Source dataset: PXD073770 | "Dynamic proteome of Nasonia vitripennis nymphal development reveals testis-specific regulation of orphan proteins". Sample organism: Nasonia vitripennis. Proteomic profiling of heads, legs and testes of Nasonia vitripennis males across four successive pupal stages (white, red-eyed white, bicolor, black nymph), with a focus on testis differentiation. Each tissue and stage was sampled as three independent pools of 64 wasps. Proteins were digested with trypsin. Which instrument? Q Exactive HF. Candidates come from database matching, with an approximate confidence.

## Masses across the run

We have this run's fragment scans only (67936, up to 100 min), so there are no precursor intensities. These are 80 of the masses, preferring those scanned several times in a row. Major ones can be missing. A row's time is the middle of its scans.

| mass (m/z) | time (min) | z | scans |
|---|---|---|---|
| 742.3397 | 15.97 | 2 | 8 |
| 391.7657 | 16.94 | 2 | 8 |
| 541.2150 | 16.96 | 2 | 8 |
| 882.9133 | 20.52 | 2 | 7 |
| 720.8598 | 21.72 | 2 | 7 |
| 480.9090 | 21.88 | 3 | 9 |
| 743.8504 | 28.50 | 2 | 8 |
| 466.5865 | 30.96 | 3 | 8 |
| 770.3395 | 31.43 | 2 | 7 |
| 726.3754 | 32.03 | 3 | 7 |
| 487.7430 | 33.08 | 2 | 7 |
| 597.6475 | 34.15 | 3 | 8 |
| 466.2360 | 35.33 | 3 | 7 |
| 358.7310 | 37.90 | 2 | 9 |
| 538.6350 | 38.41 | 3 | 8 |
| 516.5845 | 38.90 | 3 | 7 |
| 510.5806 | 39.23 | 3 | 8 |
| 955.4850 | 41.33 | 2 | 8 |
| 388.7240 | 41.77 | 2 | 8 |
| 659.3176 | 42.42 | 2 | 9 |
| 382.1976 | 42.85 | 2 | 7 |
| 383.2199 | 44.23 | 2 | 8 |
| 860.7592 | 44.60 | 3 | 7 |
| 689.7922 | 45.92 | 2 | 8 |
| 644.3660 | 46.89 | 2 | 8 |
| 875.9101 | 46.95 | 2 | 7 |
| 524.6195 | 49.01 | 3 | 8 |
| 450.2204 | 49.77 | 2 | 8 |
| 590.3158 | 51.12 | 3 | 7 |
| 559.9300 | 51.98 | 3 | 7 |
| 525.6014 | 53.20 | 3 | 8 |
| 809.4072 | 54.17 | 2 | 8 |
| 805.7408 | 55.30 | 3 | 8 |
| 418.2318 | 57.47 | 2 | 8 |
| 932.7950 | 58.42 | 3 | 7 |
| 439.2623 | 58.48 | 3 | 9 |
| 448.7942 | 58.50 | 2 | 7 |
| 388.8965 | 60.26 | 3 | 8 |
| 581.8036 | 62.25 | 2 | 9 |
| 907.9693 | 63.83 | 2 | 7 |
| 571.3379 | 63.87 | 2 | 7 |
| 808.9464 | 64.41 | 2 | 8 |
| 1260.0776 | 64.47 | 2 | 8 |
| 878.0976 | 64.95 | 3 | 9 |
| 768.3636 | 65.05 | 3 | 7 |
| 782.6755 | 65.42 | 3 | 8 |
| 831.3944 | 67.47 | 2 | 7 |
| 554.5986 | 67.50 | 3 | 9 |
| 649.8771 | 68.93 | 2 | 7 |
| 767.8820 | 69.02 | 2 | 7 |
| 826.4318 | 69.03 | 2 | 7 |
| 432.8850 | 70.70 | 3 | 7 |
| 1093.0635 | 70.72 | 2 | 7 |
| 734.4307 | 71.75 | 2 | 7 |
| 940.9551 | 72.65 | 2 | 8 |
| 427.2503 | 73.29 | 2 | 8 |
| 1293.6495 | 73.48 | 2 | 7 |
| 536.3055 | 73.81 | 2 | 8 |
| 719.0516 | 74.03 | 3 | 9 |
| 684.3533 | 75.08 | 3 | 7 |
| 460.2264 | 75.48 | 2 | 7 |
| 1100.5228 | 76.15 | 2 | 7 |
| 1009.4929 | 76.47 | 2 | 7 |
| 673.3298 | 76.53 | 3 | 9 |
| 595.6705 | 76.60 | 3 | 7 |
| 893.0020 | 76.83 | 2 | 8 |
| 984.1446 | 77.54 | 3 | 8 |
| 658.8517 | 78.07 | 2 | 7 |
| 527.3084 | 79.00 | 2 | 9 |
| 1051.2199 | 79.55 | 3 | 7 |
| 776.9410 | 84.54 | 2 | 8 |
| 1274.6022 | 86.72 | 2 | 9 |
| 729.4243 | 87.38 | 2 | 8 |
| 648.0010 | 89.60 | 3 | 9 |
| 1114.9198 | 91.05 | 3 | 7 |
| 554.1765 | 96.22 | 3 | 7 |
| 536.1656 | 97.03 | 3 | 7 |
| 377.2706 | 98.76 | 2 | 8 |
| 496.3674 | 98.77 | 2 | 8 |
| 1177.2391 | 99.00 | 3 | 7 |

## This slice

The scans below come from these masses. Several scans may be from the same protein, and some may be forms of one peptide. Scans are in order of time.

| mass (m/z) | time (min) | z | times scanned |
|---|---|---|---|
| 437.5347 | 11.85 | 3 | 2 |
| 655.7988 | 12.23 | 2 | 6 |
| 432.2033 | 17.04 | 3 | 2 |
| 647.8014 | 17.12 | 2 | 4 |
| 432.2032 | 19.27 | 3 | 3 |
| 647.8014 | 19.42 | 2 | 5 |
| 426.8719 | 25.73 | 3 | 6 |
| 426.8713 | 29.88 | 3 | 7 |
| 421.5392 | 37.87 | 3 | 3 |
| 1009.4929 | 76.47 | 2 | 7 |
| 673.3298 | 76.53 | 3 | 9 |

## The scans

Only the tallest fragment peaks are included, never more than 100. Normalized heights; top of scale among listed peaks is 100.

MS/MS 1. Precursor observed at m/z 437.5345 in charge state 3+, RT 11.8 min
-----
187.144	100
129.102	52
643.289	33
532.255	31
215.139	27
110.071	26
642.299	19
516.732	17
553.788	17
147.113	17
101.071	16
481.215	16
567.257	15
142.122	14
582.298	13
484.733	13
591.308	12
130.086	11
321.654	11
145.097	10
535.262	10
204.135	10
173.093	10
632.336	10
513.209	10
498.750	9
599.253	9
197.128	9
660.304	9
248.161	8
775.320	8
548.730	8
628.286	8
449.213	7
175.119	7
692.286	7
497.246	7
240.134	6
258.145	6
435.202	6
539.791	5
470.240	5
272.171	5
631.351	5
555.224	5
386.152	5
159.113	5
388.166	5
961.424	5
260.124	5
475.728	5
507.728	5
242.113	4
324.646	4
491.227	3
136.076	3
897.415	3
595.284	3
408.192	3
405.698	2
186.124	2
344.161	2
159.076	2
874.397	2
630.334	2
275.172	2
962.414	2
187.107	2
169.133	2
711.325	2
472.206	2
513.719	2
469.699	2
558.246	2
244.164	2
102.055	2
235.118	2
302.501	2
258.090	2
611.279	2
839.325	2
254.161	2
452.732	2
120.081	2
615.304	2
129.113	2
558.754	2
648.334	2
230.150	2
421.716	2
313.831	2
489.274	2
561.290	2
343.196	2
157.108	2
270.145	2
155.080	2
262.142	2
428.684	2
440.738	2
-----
Peak identities:
110.071 H immonium
129.102 y1-H2O
130.086 y1-NH3
147.113 y1
187.144 a2
197.128 b2-H2O
215.139 b2
240.134 int. ASV-H2O
242.113 int. TAS-H2O
258.145 int. ASV
260.124 int. TAS
469.699 y8^2+
481.215 y9-CH4SO^2+
513.209 y9^2+
516.732 y10-CH4SO^2+
548.730 y10^2+
555.224 y5
567.257 y11-CH4SO^2+
599.253 y11^2+
692.286 y6
775.320 y7-CH4SO
839.325 y7
961.424 y9-CH4SO
Shortlist: {"ITASVM[Oxidation]HM[Dioxidation]GGMK": "uncertain, 55%", "ITASVM[Oxidation]HMGGM[Dioxidation]K": "outside chance, 30%", "another sequence or form": "outside chance, 15%"}
Positional isomers that this scan does not fully resolve.
Protein: Myosin heavy chain, muscle (A0A7M7QTN5)

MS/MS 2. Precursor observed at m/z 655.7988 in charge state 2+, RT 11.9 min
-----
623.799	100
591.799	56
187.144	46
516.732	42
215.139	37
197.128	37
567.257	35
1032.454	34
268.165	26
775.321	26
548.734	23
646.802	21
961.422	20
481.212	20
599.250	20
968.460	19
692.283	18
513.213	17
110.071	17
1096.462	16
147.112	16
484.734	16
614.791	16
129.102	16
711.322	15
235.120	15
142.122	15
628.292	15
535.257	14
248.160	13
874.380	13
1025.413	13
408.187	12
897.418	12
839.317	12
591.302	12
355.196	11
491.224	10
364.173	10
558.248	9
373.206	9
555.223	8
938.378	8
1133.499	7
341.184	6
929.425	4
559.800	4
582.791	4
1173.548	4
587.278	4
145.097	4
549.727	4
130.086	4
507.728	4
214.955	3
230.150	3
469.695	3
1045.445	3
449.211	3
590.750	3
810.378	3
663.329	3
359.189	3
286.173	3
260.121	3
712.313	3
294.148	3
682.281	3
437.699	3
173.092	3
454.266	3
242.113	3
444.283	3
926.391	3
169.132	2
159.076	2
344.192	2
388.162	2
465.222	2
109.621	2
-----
Peak identities:
110.071 H immonium
129.102 y1-H2O
130.086 y1-NH3
147.112 y1
187.144 a2
197.128 b2-H2O
215.139 b2
242.113 int. TAS-H2O
260.121 int. TAS
268.165 b3-H2O
286.173 b3
355.196 b4-H2O
359.189 int. TASV
373.206 b4
437.699 y8-CH4SO^2+
454.266 b5-H2O
469.695 y8^2+
481.212 y9-CH4SO^2+
513.213 y9^2+
516.732 y10-CH4SO^2+
548.734 y10^2+
555.223 y5
567.257 y11-CH4SO^2+
590.750 y11-NH3^2+
599.250 y11^2+
623.799 parent-CH4SO^2+
646.802 parent-H2O^2+
692.283 y6
775.321 y7-CH4SO
839.317 y7
938.378 y8
961.422 y9-CH4SO
1025.413 y9
1032.454 y10-CH4SO
1096.462 y10
1133.499 y11-CH4SO
Shortlist: {"ITASVM[Oxidation]HM[Dioxidation]GGMK": "uncertain, 55%", "ITASVM[Oxidation]HMGGM[Dioxidation]K": "outside chance, 30%", "another sequence or form": "outside chance, 15%"}
Positional isomers that this scan does not fully resolve.
Protein: Myosin heavy chain, muscle (A0A7M7QTN5)

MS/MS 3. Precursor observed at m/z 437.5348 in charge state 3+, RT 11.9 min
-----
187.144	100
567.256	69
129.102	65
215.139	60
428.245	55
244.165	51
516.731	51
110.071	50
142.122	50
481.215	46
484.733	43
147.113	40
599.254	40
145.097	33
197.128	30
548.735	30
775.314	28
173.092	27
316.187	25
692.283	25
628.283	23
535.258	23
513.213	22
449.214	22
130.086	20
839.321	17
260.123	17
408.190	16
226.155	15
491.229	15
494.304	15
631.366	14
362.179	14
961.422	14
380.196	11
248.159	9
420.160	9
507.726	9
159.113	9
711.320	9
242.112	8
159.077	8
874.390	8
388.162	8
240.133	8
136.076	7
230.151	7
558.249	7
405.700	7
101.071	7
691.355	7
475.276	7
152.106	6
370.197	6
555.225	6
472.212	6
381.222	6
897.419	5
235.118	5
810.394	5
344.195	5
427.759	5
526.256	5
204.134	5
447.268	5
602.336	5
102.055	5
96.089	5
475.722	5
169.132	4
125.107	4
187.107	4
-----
Peak identities:
110.071 H immonium
129.102 y1-H2O
130.086 y1-NH3
147.113 y1
187.144 a2
197.128 b2-H2O
215.139 b2
242.112 int. TAS-H2O
260.123 int. TAS
388.162 y7-CH4SO^2+
420.160 y7^2+
481.215 y9-CH4SO^2+
513.213 y9^2+
516.731 y10-CH4SO^2+
548.735 y10^2+
555.225 y5
567.256 y11-CH4SO^2+
599.254 y11^2+
692.283 y6
839.321 y7
874.390 y8-CH4SO
961.422 y9-CH4SO
Shortlist: {"ITASVM[Oxidation]HM[Dioxidation]GGMK": "uncertain, 55%", "ITASVM[Oxidation]HMGGM[Dioxidation]K": "outside chance, 30%", "another sequence or form": "outside chance, 15%"}
Positional isomers that this scan does not fully resolve.
Protein: Myosin heavy chain, muscle (A0A7M7QTN5)

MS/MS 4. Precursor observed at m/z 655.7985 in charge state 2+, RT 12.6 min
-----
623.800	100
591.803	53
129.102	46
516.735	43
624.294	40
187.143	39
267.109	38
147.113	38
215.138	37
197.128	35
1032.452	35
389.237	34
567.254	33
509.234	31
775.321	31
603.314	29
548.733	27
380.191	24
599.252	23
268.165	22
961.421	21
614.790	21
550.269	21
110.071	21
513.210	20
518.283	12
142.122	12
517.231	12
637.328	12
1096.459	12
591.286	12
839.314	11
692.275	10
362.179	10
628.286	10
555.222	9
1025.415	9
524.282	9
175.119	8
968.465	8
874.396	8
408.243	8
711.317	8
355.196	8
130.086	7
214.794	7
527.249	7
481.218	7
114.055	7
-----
Peak identities:
110.071 H immonium
129.102 y1-H2O
130.086 y1-NH3
147.113 y1
187.143 a2
197.128 b2-H2O
215.138 b2
268.165 b3-H2O
355.196 b4-H2O
513.210 y9^2+
548.733 y10^2+
555.222 y5
567.254 y11-CH4SO^2+
599.252 y11^2+
623.800 parent-CH4SO^2+
692.275 y6
775.321 y7-CH4SO
839.314 y7
961.421 y9-CH4SO
1025.415 y9
1032.452 y10-CH4SO
1096.459 y10
Shortlist: {"ITASVM[Oxidation]HM[Dioxidation]GGMK": "favoured, 65%", "ITASVM[Oxidation]HMGGM[Dioxidation]K": "outside chance, 20%"}
Positional isomers that this scan does not fully resolve.
Protein: Myosin heavy chain, muscle (A0A7M7QTN5)

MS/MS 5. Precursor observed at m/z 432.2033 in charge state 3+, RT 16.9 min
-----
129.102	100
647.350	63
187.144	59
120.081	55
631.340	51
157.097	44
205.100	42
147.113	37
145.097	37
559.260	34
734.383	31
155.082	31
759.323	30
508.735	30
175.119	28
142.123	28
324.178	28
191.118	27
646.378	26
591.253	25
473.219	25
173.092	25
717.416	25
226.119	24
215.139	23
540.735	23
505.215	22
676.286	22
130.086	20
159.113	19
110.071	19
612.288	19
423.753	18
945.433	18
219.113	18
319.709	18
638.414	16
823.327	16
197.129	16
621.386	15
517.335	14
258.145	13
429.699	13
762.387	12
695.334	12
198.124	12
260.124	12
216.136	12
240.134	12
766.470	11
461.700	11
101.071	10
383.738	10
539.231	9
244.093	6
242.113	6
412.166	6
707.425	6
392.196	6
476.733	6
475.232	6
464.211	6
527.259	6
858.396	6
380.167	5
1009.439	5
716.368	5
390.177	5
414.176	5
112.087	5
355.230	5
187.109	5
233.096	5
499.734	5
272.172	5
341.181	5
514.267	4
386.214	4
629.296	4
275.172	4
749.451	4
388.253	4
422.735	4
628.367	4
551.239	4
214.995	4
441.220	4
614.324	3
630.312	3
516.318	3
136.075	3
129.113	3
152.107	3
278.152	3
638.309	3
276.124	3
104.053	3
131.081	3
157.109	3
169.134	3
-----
Peak identities:
104.053 M immonium
110.071 H immonium
129.102 y1-H2O
130.086 y1-NH3
147.113 y1
187.144 a2
197.129 b2-H2O
215.139 b2
240.134 int. ASV-H2O
242.113 int. TAS-H2O
258.145 int. ASV
260.124 int. TAS
278.152 y2
380.167 y7-CH4SO^2+
392.196 y4
412.166 y7^2+
429.699 y8-CH4SO^2+
461.700 y8^2+
473.219 y9-CH4SO^2+
475.232 y5-CH4SO
505.215 y9^2+
508.735 y10-CH4SO^2+
539.231 y5
540.735 y10^2+
559.260 y11-CH4SO^2+
591.253 y11^2+
612.288 y6-CH4SO
676.286 y6
759.323 y7-CH4SO
823.327 y7
858.396 y8-CH4SO
945.433 y9-CH4SO
Shortlist: {"ITASVM[Oxidation]HM[Oxidation]GGMK": "secure, 98%"}
Protein: Myosin heavy chain, muscle (A0A7M7QTN5)

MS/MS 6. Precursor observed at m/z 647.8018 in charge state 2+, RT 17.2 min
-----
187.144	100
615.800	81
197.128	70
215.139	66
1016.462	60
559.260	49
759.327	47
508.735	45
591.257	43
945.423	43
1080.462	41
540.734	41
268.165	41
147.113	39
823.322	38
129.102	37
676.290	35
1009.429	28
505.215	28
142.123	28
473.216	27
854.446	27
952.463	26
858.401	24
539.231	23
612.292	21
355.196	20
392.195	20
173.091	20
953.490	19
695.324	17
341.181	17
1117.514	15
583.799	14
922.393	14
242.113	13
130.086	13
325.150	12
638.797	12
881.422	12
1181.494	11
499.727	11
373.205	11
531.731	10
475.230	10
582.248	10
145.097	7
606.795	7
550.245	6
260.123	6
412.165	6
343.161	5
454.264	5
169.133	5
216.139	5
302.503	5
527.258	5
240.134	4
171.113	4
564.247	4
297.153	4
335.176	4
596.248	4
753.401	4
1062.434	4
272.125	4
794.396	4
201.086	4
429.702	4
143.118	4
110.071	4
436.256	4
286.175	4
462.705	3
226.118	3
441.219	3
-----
The same neutral mass as scan 5, in a different charge state and at about the same time. Shared peaks include that scan's y4, y5, y6, y7, y7^2+, y9^2+, y10^2+ and y11^2+.
Peak identities:
110.071 H immonium
129.102 y1-H2O
130.086 y1-NH3
145.097 int. TA-CO
147.113 y1
173.091 int. TA
187.144 a2
197.128 b2-H2O
215.139 b2
242.113 int. TAS-H2O
260.123 int. TAS
268.165 b3-H2O
286.175 b3
335.176 y3
355.196 b4-H2O
373.205 b4
392.195 y4
412.165 y7^2+
454.264 b5-H2O
473.216 y9-CH4SO^2+
475.230 y5-CH4SO
505.215 y9^2+
508.735 y10-CH4SO^2+
531.731 y10-H2O^2+
539.231 y5
540.734 y10^2+
559.260 y11-CH4SO^2+
582.248 y11-H2O^2+
591.257 y11^2+
612.292 y6-CH4SO
615.800 parent-CH4SO^2+
638.797 parent-H2O^2+
676.290 y6
759.327 y7-CH4SO
823.322 y7
922.393 y8
945.423 y9-CH4SO
1009.429 y9
1016.462 y10-CH4SO
1080.462 y10
1117.514 y11-CH4SO
Shortlist: {"ITASVM[Oxidation]HM[Oxidation]GGMK": "secure, 99%"}
Protein: Myosin heavy chain, muscle (A0A7M7QTN5)

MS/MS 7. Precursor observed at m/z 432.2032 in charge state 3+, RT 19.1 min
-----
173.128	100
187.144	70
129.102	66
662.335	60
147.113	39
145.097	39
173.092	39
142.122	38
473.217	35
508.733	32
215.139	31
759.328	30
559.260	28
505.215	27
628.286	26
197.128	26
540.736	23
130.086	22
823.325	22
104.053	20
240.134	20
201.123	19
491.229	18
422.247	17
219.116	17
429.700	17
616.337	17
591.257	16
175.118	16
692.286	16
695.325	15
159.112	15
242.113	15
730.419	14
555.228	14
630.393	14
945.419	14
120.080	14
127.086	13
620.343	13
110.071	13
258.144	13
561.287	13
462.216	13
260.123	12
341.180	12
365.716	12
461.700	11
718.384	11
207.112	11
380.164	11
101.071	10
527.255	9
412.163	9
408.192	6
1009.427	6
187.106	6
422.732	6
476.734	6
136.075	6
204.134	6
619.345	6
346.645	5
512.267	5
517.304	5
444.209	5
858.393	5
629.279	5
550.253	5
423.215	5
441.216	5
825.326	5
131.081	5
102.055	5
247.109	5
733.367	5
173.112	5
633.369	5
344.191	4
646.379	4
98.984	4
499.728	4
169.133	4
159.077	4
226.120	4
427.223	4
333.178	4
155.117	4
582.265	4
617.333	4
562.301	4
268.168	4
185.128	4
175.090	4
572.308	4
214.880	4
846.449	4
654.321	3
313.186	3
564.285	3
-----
Same precursor as scan 5, but 2 min later. A modification may sit on another residue here, which would move the fragments between the two sites. Recurring here: scan 5's b2, y1, y7, y7^2+, y8^2+, y9^2+, y10^2+ and y11^2+.
Peak identities:
104.053 M immonium
110.071 H immonium
129.102 y1-H2O
130.086 y1-NH3
147.113 y1
187.144 a2
197.128 b2-H2O
215.139 b2
240.134 int. ASV-H2O
242.113 int. TAS-H2O
258.144 int. ASV
260.123 int. TAS
268.168 b3-H2O
344.191 y4-CH4SO
346.645 y6^2+
380.164 y7-CH4SO^2+
408.192 y4
412.163 y7^2+
429.700 y8-CH4SO^2+
444.209 b8^2+
461.700 y8^2+
473.217 y9-CH4SO^2+
491.229 y5-CH4SO
505.215 y9^2+
508.733 y10-CH4SO^2+
540.736 y10^2+
555.228 y5
559.260 y11-CH4SO^2+
591.257 y11^2+
628.286 y6-CH4SO
692.286 y6
759.328 y7-CH4SO
823.325 y7
858.393 y8-CH4SO
1009.427 y9
Shortlist: {"ITASVMHM[Oxidation]GGM[Oxidation]K": "secure, 99%"}
Protein: Myosin heavy chain, muscle (A0A7M7QTN5)
Apparently also in the isolation window: SITVEEGK, 2+, precursor 431.73. Ions: b2 201.123, y2 204.134, y3 333.178, y4 462.216, y5 561.287, y6 662.335

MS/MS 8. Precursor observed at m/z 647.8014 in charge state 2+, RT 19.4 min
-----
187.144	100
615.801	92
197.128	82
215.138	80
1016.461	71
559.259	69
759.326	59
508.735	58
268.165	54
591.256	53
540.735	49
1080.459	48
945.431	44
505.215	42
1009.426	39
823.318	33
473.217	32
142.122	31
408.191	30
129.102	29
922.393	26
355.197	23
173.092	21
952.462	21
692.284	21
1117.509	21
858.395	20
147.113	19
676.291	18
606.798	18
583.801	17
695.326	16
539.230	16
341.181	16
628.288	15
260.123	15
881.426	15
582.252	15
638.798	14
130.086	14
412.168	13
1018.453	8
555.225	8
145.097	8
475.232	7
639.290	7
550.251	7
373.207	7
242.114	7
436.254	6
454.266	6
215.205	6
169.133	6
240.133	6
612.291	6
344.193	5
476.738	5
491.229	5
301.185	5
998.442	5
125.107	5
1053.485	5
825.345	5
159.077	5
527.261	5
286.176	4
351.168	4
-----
The same neutral mass as scan 5, at another charge, but 2 min later. A modification may sit on another residue here, which would move the fragments between the two sites. Shared peaks include scan 5's y1, y5, y6, y7, y7^2+, y9^2+, y10^2+ and y11^2+.
Peak identities:
129.102 y1-H2O
130.086 y1-NH3
145.097 int. TA-CO
147.113 y1
159.077 int. AS
173.092 int. TA
187.144 a2
197.128 b2-H2O
215.138 b2
242.114 int. TAS-H2O
260.123 int. TAS
268.165 b3-H2O
286.176 b3
344.193 y4-CH4SO
351.168 y3
355.197 b4-H2O
373.207 b4
408.191 y4
412.168 y7^2+
454.266 b5-H2O
473.217 y9-CH4SO^2+
475.232 y5-CH4SO
505.215 y9^2+
508.735 y10-CH4SO^2+
539.230 y5
540.735 y10^2+
559.259 y11-CH4SO^2+
582.252 y11-H2O^2+
591.256 y11^2+
612.291 y6-CH4SO
615.801 parent-CH4SO^2+
638.798 parent-H2O^2+
639.290 parent-NH3^2+
676.291 y6
759.326 y7-CH4SO
823.318 y7
858.395 y8-CH4SO
922.393 y8
945.431 y9-CH4SO
1009.426 y9
1016.461 y10-CH4SO
1080.459 y10
1117.509 y11-CH4SO
Shortlist: {"ITASVM[Oxidation]HMGGM[Oxidation]K": "favoured, 65%", "ITASVMHM[Oxidation]GGM[Oxidation]K": "outside chance, 30%"}
Positional isomers that this scan does not fully resolve.
Protein: Myosin heavy chain, muscle (A0A7M7QTN5)

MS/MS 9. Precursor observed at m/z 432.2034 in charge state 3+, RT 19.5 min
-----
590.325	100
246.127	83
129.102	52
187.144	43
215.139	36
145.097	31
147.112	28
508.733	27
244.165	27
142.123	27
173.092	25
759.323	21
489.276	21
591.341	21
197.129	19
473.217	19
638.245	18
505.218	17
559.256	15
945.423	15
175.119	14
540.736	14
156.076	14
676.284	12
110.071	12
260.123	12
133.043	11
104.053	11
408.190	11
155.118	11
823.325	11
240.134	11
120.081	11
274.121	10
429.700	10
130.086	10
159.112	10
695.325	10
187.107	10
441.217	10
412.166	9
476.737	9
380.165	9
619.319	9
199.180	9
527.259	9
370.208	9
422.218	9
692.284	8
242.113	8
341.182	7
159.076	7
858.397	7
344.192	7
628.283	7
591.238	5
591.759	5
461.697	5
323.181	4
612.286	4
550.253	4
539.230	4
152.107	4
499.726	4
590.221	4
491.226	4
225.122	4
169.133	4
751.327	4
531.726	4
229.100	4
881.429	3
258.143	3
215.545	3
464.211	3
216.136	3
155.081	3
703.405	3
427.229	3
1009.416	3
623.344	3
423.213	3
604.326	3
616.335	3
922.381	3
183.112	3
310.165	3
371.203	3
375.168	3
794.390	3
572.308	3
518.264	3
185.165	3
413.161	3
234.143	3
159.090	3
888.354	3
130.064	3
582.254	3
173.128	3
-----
Same precursor as scan 5, but 3 min later. A modification may sit on another residue here, which would move the fragments between the two sites. The peaks in common include scan 5's y1, y5, y6, y7, y7^2+, y8^2+, y9^2+ and y10^2+.
Peak identities:
104.053 M immonium
110.071 H immonium
129.102 y1-H2O
130.086 y1-NH3
147.112 y1
187.144 a2
197.129 b2-H2O
215.139 b2
240.134 int. ASV-H2O
242.113 int. TAS-H2O
258.143 int. ASV
260.123 int. TAS
344.192 y4-CH4SO
380.165 y7-CH4SO^2+
408.190 y4
412.166 y7^2+
429.700 y8-CH4SO^2+
461.697 y8^2+
473.217 y9-CH4SO^2+
505.218 y9^2+
508.733 y10-CH4SO^2+
531.726 y10-H2O^2+
539.230 y5
540.736 y10^2+
582.254 y11-H2O^2+
612.286 y6-CH4SO
619.319 b6
676.284 y6
759.323 y7-CH4SO
823.325 y7
858.397 y8-CH4SO
922.381 y8
945.423 y9-CH4SO
1009.416 y9
Shortlist: {"ITASVM[Oxidation]HMGGM[Oxidation]K": "probable, 85%", "ITASVM[Oxidation]HM[Oxidation]GGMK": "outside chance, 10%"}
Positional isomers that this scan does not fully resolve.
Protein: Myosin heavy chain, muscle (A0A7M7QTN5)
Apparently also in the isolation window: C[Carbamidomethyl]ITGASVR, 2+, precursor 432.22. Ions: y1 175.119, b2 274.121, b3 375.168, y5 489.276, y6 590.325, y7 703.405

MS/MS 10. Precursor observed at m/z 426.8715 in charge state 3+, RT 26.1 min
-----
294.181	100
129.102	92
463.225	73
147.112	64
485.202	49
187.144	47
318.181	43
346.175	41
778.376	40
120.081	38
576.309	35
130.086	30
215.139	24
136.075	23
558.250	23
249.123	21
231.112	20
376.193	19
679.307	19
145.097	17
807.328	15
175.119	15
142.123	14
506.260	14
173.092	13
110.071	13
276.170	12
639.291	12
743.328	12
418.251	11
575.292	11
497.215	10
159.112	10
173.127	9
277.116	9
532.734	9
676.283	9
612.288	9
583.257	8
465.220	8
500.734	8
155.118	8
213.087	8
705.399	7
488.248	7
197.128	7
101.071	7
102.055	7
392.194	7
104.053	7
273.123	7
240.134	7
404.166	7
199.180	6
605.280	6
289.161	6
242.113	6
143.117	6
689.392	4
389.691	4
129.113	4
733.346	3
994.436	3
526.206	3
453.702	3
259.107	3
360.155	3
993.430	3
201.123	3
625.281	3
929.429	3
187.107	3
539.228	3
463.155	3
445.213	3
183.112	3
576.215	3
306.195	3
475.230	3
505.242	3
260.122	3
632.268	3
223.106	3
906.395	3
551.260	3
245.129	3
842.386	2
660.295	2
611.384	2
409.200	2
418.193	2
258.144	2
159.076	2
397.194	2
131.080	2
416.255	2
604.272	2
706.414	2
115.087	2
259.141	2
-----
Against scan 7, this peptide measures about 16.00 Da lighter. The peaks in common include that scan's b2 and y1. Moved by the same mass, divided by the ion's charge: that scan's y4 to 392.194, y5 to 539.228, y6 to 676.283, y7 to 807.328, y7^2+ to 404.166.
Peak identities:
104.053 M immonium
110.071 H immonium
129.102 y1-H2O
130.086 y1-NH3
147.112 y1
187.144 a2
197.128 b2-H2O
215.139 b2
240.134 int. ASV-H2O
242.113 int. TAS-H2O
258.144 int. ASV
260.122 int. TAS
392.194 y4
404.166 y7^2+
453.702 y8^2+
465.220 y9-CH4SO^2+
475.230 y5-CH4SO
497.215 y9^2+
500.734 y10-CH4SO^2+
532.734 y10^2+
539.228 y5
551.260 y11-CH4SO^2+
583.257 y11^2+
612.288 y6-CH4SO
676.283 y6
743.328 y7-CH4SO
807.328 y7
906.395 y8
929.429 y9-CH4SO
993.430 y9
994.436 y9 13C
Shortlist: {"ITASVMHM[Oxidation]GGMK": "secure, 98%"}
Protein: Myosin heavy chain, muscle (A0A7M7QTN5)

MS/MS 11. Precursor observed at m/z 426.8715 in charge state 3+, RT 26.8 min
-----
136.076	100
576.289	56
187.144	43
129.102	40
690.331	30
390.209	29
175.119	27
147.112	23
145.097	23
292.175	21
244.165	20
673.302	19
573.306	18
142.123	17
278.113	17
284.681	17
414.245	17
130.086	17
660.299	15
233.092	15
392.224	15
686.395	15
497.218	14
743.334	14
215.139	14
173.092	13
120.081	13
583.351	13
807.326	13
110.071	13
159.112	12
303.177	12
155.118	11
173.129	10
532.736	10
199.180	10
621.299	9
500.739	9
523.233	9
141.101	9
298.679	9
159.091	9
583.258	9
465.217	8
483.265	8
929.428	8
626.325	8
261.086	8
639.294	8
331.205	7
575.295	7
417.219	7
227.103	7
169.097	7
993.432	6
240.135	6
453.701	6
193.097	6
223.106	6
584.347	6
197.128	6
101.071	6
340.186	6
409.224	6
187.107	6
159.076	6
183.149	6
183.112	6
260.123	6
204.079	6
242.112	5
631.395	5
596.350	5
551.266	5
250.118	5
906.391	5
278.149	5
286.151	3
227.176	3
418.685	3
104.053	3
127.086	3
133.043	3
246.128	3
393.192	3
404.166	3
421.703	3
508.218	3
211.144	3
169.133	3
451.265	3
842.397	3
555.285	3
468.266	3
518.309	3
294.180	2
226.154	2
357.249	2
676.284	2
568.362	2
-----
The same precursor as scan 10. A modification may sit on another residue here, which would move the fragments between the two sites. Recurring here: that scan's y7, y7^2+, y8, y8^2+, y9, y9^2+, y10^2+ and y11^2+.
Peak identities:
104.053 M immonium
110.071 H immonium
129.102 y1-H2O
130.086 y1-NH3
147.112 y1
187.144 a2
197.128 b2-H2O
215.139 b2
278.149 y2
404.166 y7^2+
421.703 y8-CH4SO^2+
453.701 y8^2+
465.217 y9-CH4SO^2+
497.218 y9^2+
500.739 y10-CH4SO^2+
523.233 y5
532.736 y10^2+
583.258 y11^2+
660.299 y6
743.334 y7-CH4SO
807.326 y7
842.397 y8-CH4SO
906.391 y8
929.428 y9-CH4SO
993.432 y9
Shortlist: {"ITASVM[Oxidation]HMGGMK": "probable, 95%"}
Protein: Myosin heavy chain, muscle (A0A7M7QTN5)

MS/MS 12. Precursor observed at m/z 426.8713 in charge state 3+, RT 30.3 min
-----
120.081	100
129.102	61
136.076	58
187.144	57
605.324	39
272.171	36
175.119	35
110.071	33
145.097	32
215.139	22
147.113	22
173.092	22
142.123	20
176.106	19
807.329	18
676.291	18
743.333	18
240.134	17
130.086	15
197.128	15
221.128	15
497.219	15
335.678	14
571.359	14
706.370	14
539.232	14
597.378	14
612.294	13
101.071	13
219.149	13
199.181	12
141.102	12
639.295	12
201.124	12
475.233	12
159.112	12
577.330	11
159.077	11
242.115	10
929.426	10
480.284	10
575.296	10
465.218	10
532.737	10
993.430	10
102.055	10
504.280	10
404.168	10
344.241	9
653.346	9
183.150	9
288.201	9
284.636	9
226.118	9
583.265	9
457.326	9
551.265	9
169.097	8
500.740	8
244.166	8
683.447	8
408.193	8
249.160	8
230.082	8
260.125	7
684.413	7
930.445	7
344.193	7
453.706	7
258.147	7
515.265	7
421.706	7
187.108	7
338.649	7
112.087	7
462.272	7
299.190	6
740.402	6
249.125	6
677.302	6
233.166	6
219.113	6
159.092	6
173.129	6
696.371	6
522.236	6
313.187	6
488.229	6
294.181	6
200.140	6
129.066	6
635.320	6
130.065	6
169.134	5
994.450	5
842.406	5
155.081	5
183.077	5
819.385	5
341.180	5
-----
The same precursor as scan 10, but 4 min later. A modification may sit on another residue here, which would move the fragments between the two sites. The peaks in common include that scan's y6, y7, y7^2+, y8^2+, y9, y9^2+, y10^2+ and y11^2+.
Peak identities:
110.071 H immonium
129.102 y1-H2O
130.086 y1-NH3
147.113 y1
187.144 a2
197.128 b2-H2O
215.139 b2
240.134 int. ASV-H2O
242.115 int. TAS-H2O
258.147 int. ASV
260.125 int. TAS
338.649 y6^2+
344.193 y4-CH4SO
404.168 y7^2+
408.193 y4
421.706 y8-CH4SO^2+
453.706 y8^2+
465.218 y9-CH4SO^2+
475.233 y5-CH4SO
497.219 y9^2+
500.740 y10-CH4SO^2+
532.737 y10^2+
539.232 y5
551.265 y11-CH4SO^2+
583.265 y11^2+
612.294 y6-CH4SO
676.291 y6
743.333 y7-CH4SO
807.329 y7
842.406 y8-CH4SO
993.430 y9
Shortlist: {"ITASVMHMGGM[Oxidation]K": "probable, 90%", "ITASVMHM[Oxidation]GGMK": "outside chance, 10%"}
Positional isomers that this scan does not fully resolve.
Protein: Myosin heavy chain, muscle (A0A7M7QTN5)

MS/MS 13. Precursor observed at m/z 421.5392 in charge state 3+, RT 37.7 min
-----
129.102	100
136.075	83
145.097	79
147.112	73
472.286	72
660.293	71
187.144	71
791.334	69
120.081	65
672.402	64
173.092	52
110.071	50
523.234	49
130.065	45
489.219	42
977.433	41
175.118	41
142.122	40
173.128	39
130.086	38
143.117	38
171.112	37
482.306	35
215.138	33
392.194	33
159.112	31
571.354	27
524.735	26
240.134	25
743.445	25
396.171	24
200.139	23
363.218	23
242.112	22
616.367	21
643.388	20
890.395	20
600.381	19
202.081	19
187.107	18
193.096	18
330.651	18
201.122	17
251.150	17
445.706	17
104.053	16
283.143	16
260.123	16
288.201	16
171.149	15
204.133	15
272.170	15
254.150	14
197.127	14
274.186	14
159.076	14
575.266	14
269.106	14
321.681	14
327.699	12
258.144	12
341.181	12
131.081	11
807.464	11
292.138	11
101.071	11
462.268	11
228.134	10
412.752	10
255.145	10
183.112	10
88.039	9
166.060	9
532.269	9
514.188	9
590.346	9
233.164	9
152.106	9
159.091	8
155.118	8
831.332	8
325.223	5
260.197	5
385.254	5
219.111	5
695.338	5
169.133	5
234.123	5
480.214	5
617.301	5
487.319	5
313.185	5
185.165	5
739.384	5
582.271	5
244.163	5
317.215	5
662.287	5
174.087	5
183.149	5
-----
Relative to scan 12, this peptide measures about 16.00 Da lighter. The peaks in common include that scan's b2 and y1. Moved by the same mass, divided by the ion's charge: scan 12's y4 to 392.194, y5 to 523.234, y6 to 660.293, y6^2+ to 330.651, y7 to 791.334.
Peak identities:
104.053 M immonium
110.071 H immonium
129.102 y1-H2O
130.086 y1-NH3
147.112 y1
187.144 a2
197.127 b2-H2O
215.138 b2
240.134 int. ASV-H2O
242.112 int. TAS-H2O
258.144 int. ASV
260.123 int. TAS
330.651 y6^2+
392.194 y4
396.171 y7^2+
445.706 y8^2+
480.214 y9-H2O^2+
489.219 y9^2+
523.234 y5
524.735 y10^2+
575.266 y11^2+
660.293 y6
791.334 y7
890.395 y8
977.433 y9
Shortlist: {"ITASVMHMGGMK": "secure, 99%"}
Protein: Myosin heavy chain, muscle (A0A7M7QTN5)
Apparently also in the isolation window: VATVSLPR, 2+, precursor 421.76. Ions: b2 171.112, y1 175.118, y2 272.170, y3 385.254, y4 472.286, y5 571.354, y6 672.402

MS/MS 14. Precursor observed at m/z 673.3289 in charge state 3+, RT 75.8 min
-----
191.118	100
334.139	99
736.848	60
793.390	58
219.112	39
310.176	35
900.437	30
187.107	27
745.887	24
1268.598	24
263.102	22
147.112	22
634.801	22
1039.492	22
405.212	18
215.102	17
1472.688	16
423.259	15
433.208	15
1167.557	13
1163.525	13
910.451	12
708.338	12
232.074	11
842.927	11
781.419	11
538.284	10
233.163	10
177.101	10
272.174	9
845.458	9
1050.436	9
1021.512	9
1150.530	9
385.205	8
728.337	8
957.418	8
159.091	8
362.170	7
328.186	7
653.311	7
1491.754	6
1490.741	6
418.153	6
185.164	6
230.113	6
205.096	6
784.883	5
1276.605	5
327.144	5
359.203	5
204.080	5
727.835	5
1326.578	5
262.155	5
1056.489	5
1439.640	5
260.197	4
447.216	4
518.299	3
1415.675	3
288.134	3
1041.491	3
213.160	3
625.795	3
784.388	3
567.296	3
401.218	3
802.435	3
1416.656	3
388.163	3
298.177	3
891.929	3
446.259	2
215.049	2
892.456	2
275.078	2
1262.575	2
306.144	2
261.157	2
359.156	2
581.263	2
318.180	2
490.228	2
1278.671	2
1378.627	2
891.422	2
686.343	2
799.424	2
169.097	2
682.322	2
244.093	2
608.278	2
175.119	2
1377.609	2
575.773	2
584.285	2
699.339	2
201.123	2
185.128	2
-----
Peak identities:
147.112 y1
177.101 int. GF-CO
185.164 int. VL-CO
187.107 int. DV-CO
191.118 a2
205.096 int. GF
213.160 int. VL
215.102 int. DV
219.112 b2
230.113 int. TQ
263.102 int. FD
306.144 a3
310.176 y2
318.180 int. LGF
328.186 int. DVL
334.139 b3
359.156 int. TQE
362.170 int. FDV
385.205 int. DVLG
405.212 a4
423.259 y3
433.208 b4
447.216 y7-NH3^2+
538.284 y4
584.285 y9^2+
625.795 y10-H2O^2+
634.801 y10^2+
653.311 y5
699.339 y11-H2O^2+
708.338 y11^2+
728.337 y12-NH3^2+
736.848 y12^2+
784.388 y13-H2O^2+
784.883 y13-NH3^2+
793.390 y13^2+
842.927 y14^2+
891.929 y15-NH3^2+
900.437 y15^2+
910.451 y7
1039.492 y8
1150.530 y9-NH3
1167.557 y9
1268.598 y10
1415.675 y11
1472.688 y12
Shortlist: {"AFDVLGFTQEEKDDIYK": "secure, 99%"}
Protein: Myosin heavy chain, muscle (A0A7M7QTN5)

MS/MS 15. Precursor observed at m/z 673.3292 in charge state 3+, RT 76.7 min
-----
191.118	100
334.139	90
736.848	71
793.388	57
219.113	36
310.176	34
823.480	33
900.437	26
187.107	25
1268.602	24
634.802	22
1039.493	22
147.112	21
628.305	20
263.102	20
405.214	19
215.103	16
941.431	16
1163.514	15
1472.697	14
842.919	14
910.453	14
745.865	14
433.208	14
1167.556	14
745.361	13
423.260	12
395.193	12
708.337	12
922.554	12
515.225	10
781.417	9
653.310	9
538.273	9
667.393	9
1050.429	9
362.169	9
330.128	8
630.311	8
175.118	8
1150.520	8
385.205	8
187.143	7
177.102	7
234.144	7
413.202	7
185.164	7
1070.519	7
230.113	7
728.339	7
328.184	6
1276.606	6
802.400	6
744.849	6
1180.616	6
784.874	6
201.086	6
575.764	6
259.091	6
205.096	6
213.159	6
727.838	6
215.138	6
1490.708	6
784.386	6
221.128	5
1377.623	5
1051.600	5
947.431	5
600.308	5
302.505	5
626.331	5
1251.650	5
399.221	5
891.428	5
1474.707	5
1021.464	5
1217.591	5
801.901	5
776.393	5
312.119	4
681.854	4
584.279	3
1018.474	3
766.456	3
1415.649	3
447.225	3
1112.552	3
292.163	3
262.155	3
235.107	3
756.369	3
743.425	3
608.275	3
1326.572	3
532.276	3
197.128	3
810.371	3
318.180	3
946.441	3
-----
Same precursor as scan 14. Shared peaks include scan 14's y10, y10^2+, y11^2+, y12, y12^2+, y13^2+, y14^2+ and y15^2+.
Peak identities:
147.112 y1
177.102 int. GF-CO
185.164 int. VL-CO
187.107 int. DV-CO
191.118 a2
205.096 int. GF
213.159 int. VL
215.103 int. DV
219.113 b2
230.113 int. TQ
235.107 int. FD-CO
259.091 int. EE
263.102 int. FD
292.163 y2-H2O
310.176 y2
318.180 int. LGF
328.184 int. DVL
334.139 b3
362.169 int. FDV
385.205 int. DVLG
405.214 a4
423.260 y3
433.208 b4
575.764 y9-NH3^2+
584.279 y9^2+
634.802 y10^2+
653.310 y5
708.337 y11^2+
727.838 y12-H2O^2+
728.339 y12-NH3^2+
736.848 y12^2+
784.386 y13-H2O^2+
784.874 y13-NH3^2+
793.388 y13^2+
842.919 y14^2+
891.428 y15-H2O^2+
900.437 y15^2+
910.453 y7
1039.493 y8
1150.520 y9-NH3
1167.556 y9
1268.602 y10
1472.697 y12
Shortlist: {"AFDVLGFTQEEKDDIYK": "secure, 99%"}
Protein: Myosin heavy chain, muscle (A0A7M7QTN5)

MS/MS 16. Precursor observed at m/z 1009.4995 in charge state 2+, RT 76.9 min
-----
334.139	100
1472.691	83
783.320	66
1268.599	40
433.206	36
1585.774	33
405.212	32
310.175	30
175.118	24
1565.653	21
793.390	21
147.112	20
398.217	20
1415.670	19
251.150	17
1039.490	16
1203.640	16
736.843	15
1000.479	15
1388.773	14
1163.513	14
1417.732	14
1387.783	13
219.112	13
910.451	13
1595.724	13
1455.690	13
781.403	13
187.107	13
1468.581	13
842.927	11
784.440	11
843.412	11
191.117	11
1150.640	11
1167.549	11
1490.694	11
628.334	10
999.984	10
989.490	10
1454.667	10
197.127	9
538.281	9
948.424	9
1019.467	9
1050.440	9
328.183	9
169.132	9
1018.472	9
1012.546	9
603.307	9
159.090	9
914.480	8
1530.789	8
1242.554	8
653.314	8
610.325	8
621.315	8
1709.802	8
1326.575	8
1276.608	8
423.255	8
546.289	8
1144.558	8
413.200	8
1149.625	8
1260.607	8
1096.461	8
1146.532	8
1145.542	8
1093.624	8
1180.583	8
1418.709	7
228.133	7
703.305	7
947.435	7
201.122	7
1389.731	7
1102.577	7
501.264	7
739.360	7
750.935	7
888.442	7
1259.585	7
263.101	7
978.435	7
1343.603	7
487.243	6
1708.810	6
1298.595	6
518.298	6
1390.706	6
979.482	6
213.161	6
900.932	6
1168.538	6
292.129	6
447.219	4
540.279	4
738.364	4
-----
Same neutral mass as scan 15, at another charge and at about the same time. Shared peaks include scan 15's y7, y8, y9, y10, y12, y12^2+, y13^2+ and y14^2+.
Peak identities:
147.112 y1
191.117 a2
213.161 int. VL
219.112 b2
263.101 int. FD
310.175 y2
328.183 int. DVL
334.139 b3
405.212 a4
423.255 y3
433.206 b4
518.298 a5
538.281 y4
546.289 b5
603.307 b6
653.314 y5
736.843 y12^2+
781.403 y6
793.390 y13^2+
842.927 y14^2+
910.451 y7
979.482 b9
1000.479 parent-H2O^2+
1039.490 y8
1167.549 y9
1268.599 y10
1415.670 y11
1454.667 y12-H2O
1472.691 y12
1585.774 y13
1595.724 b14
1708.810 b15
1709.802 b15 13C
Shortlist: {"AFDVLGFTQEEKDDIYK": "probable, 90%"}
Protein: Myosin heavy chain, muscle (A0A7M7QTN5)

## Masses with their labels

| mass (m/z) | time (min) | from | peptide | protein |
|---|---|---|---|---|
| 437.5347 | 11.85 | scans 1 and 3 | ITASVM[Oxidation]HM[Dioxidation]GGMK (site uncertain) | Myosin heavy chain, muscle (A0A7M7QTN5) |
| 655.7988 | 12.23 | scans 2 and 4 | ITASVM[Oxidation]HM[Dioxidation]GGMK (site uncertain) | Myosin heavy chain, muscle (A0A7M7QTN5) |
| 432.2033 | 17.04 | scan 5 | ITASVM[Oxidation]HM[Oxidation]GGMK | Myosin heavy chain, muscle (A0A7M7QTN5) |
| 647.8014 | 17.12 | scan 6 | ITASVM[Oxidation]HM[Oxidation]GGMK | Myosin heavy chain, muscle (A0A7M7QTN5) |
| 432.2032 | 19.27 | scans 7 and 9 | ITASVMHM[Oxidation]GGM[Oxidation]K | Myosin heavy chain, muscle (A0A7M7QTN5) |
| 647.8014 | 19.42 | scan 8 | ITASVM[Oxidation]HMGGM[Oxidation]K (site uncertain) | Myosin heavy chain, muscle (A0A7M7QTN5) |
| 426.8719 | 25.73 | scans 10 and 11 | ITASVMHM[Oxidation]GGMK | Myosin heavy chain, muscle (A0A7M7QTN5) |
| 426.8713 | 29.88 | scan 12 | ITASVMHMGGM[Oxidation]K (site uncertain) | Myosin heavy chain, muscle (A0A7M7QTN5) |
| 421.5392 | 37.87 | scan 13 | ITASVMHMGGMK | Myosin heavy chain, muscle (A0A7M7QTN5) |
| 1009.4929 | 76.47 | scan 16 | AFDVLGFTQEEKDDIYK | Myosin heavy chain, muscle (A0A7M7QTN5) |
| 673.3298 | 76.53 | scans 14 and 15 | AFDVLGFTQEEKDDIYK | Myosin heavy chain, muscle (A0A7M7QTN5) |

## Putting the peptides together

- Scans 1, 2, 3, 4, 5, 6, 7, 8, 9, 10, 11, 12, 13, 14, 15 and 16: 2 peptides of Myosin heavy chain, muscle (A0A7M7QTN5). These scans cover residues 335-363 of its 1965 residues.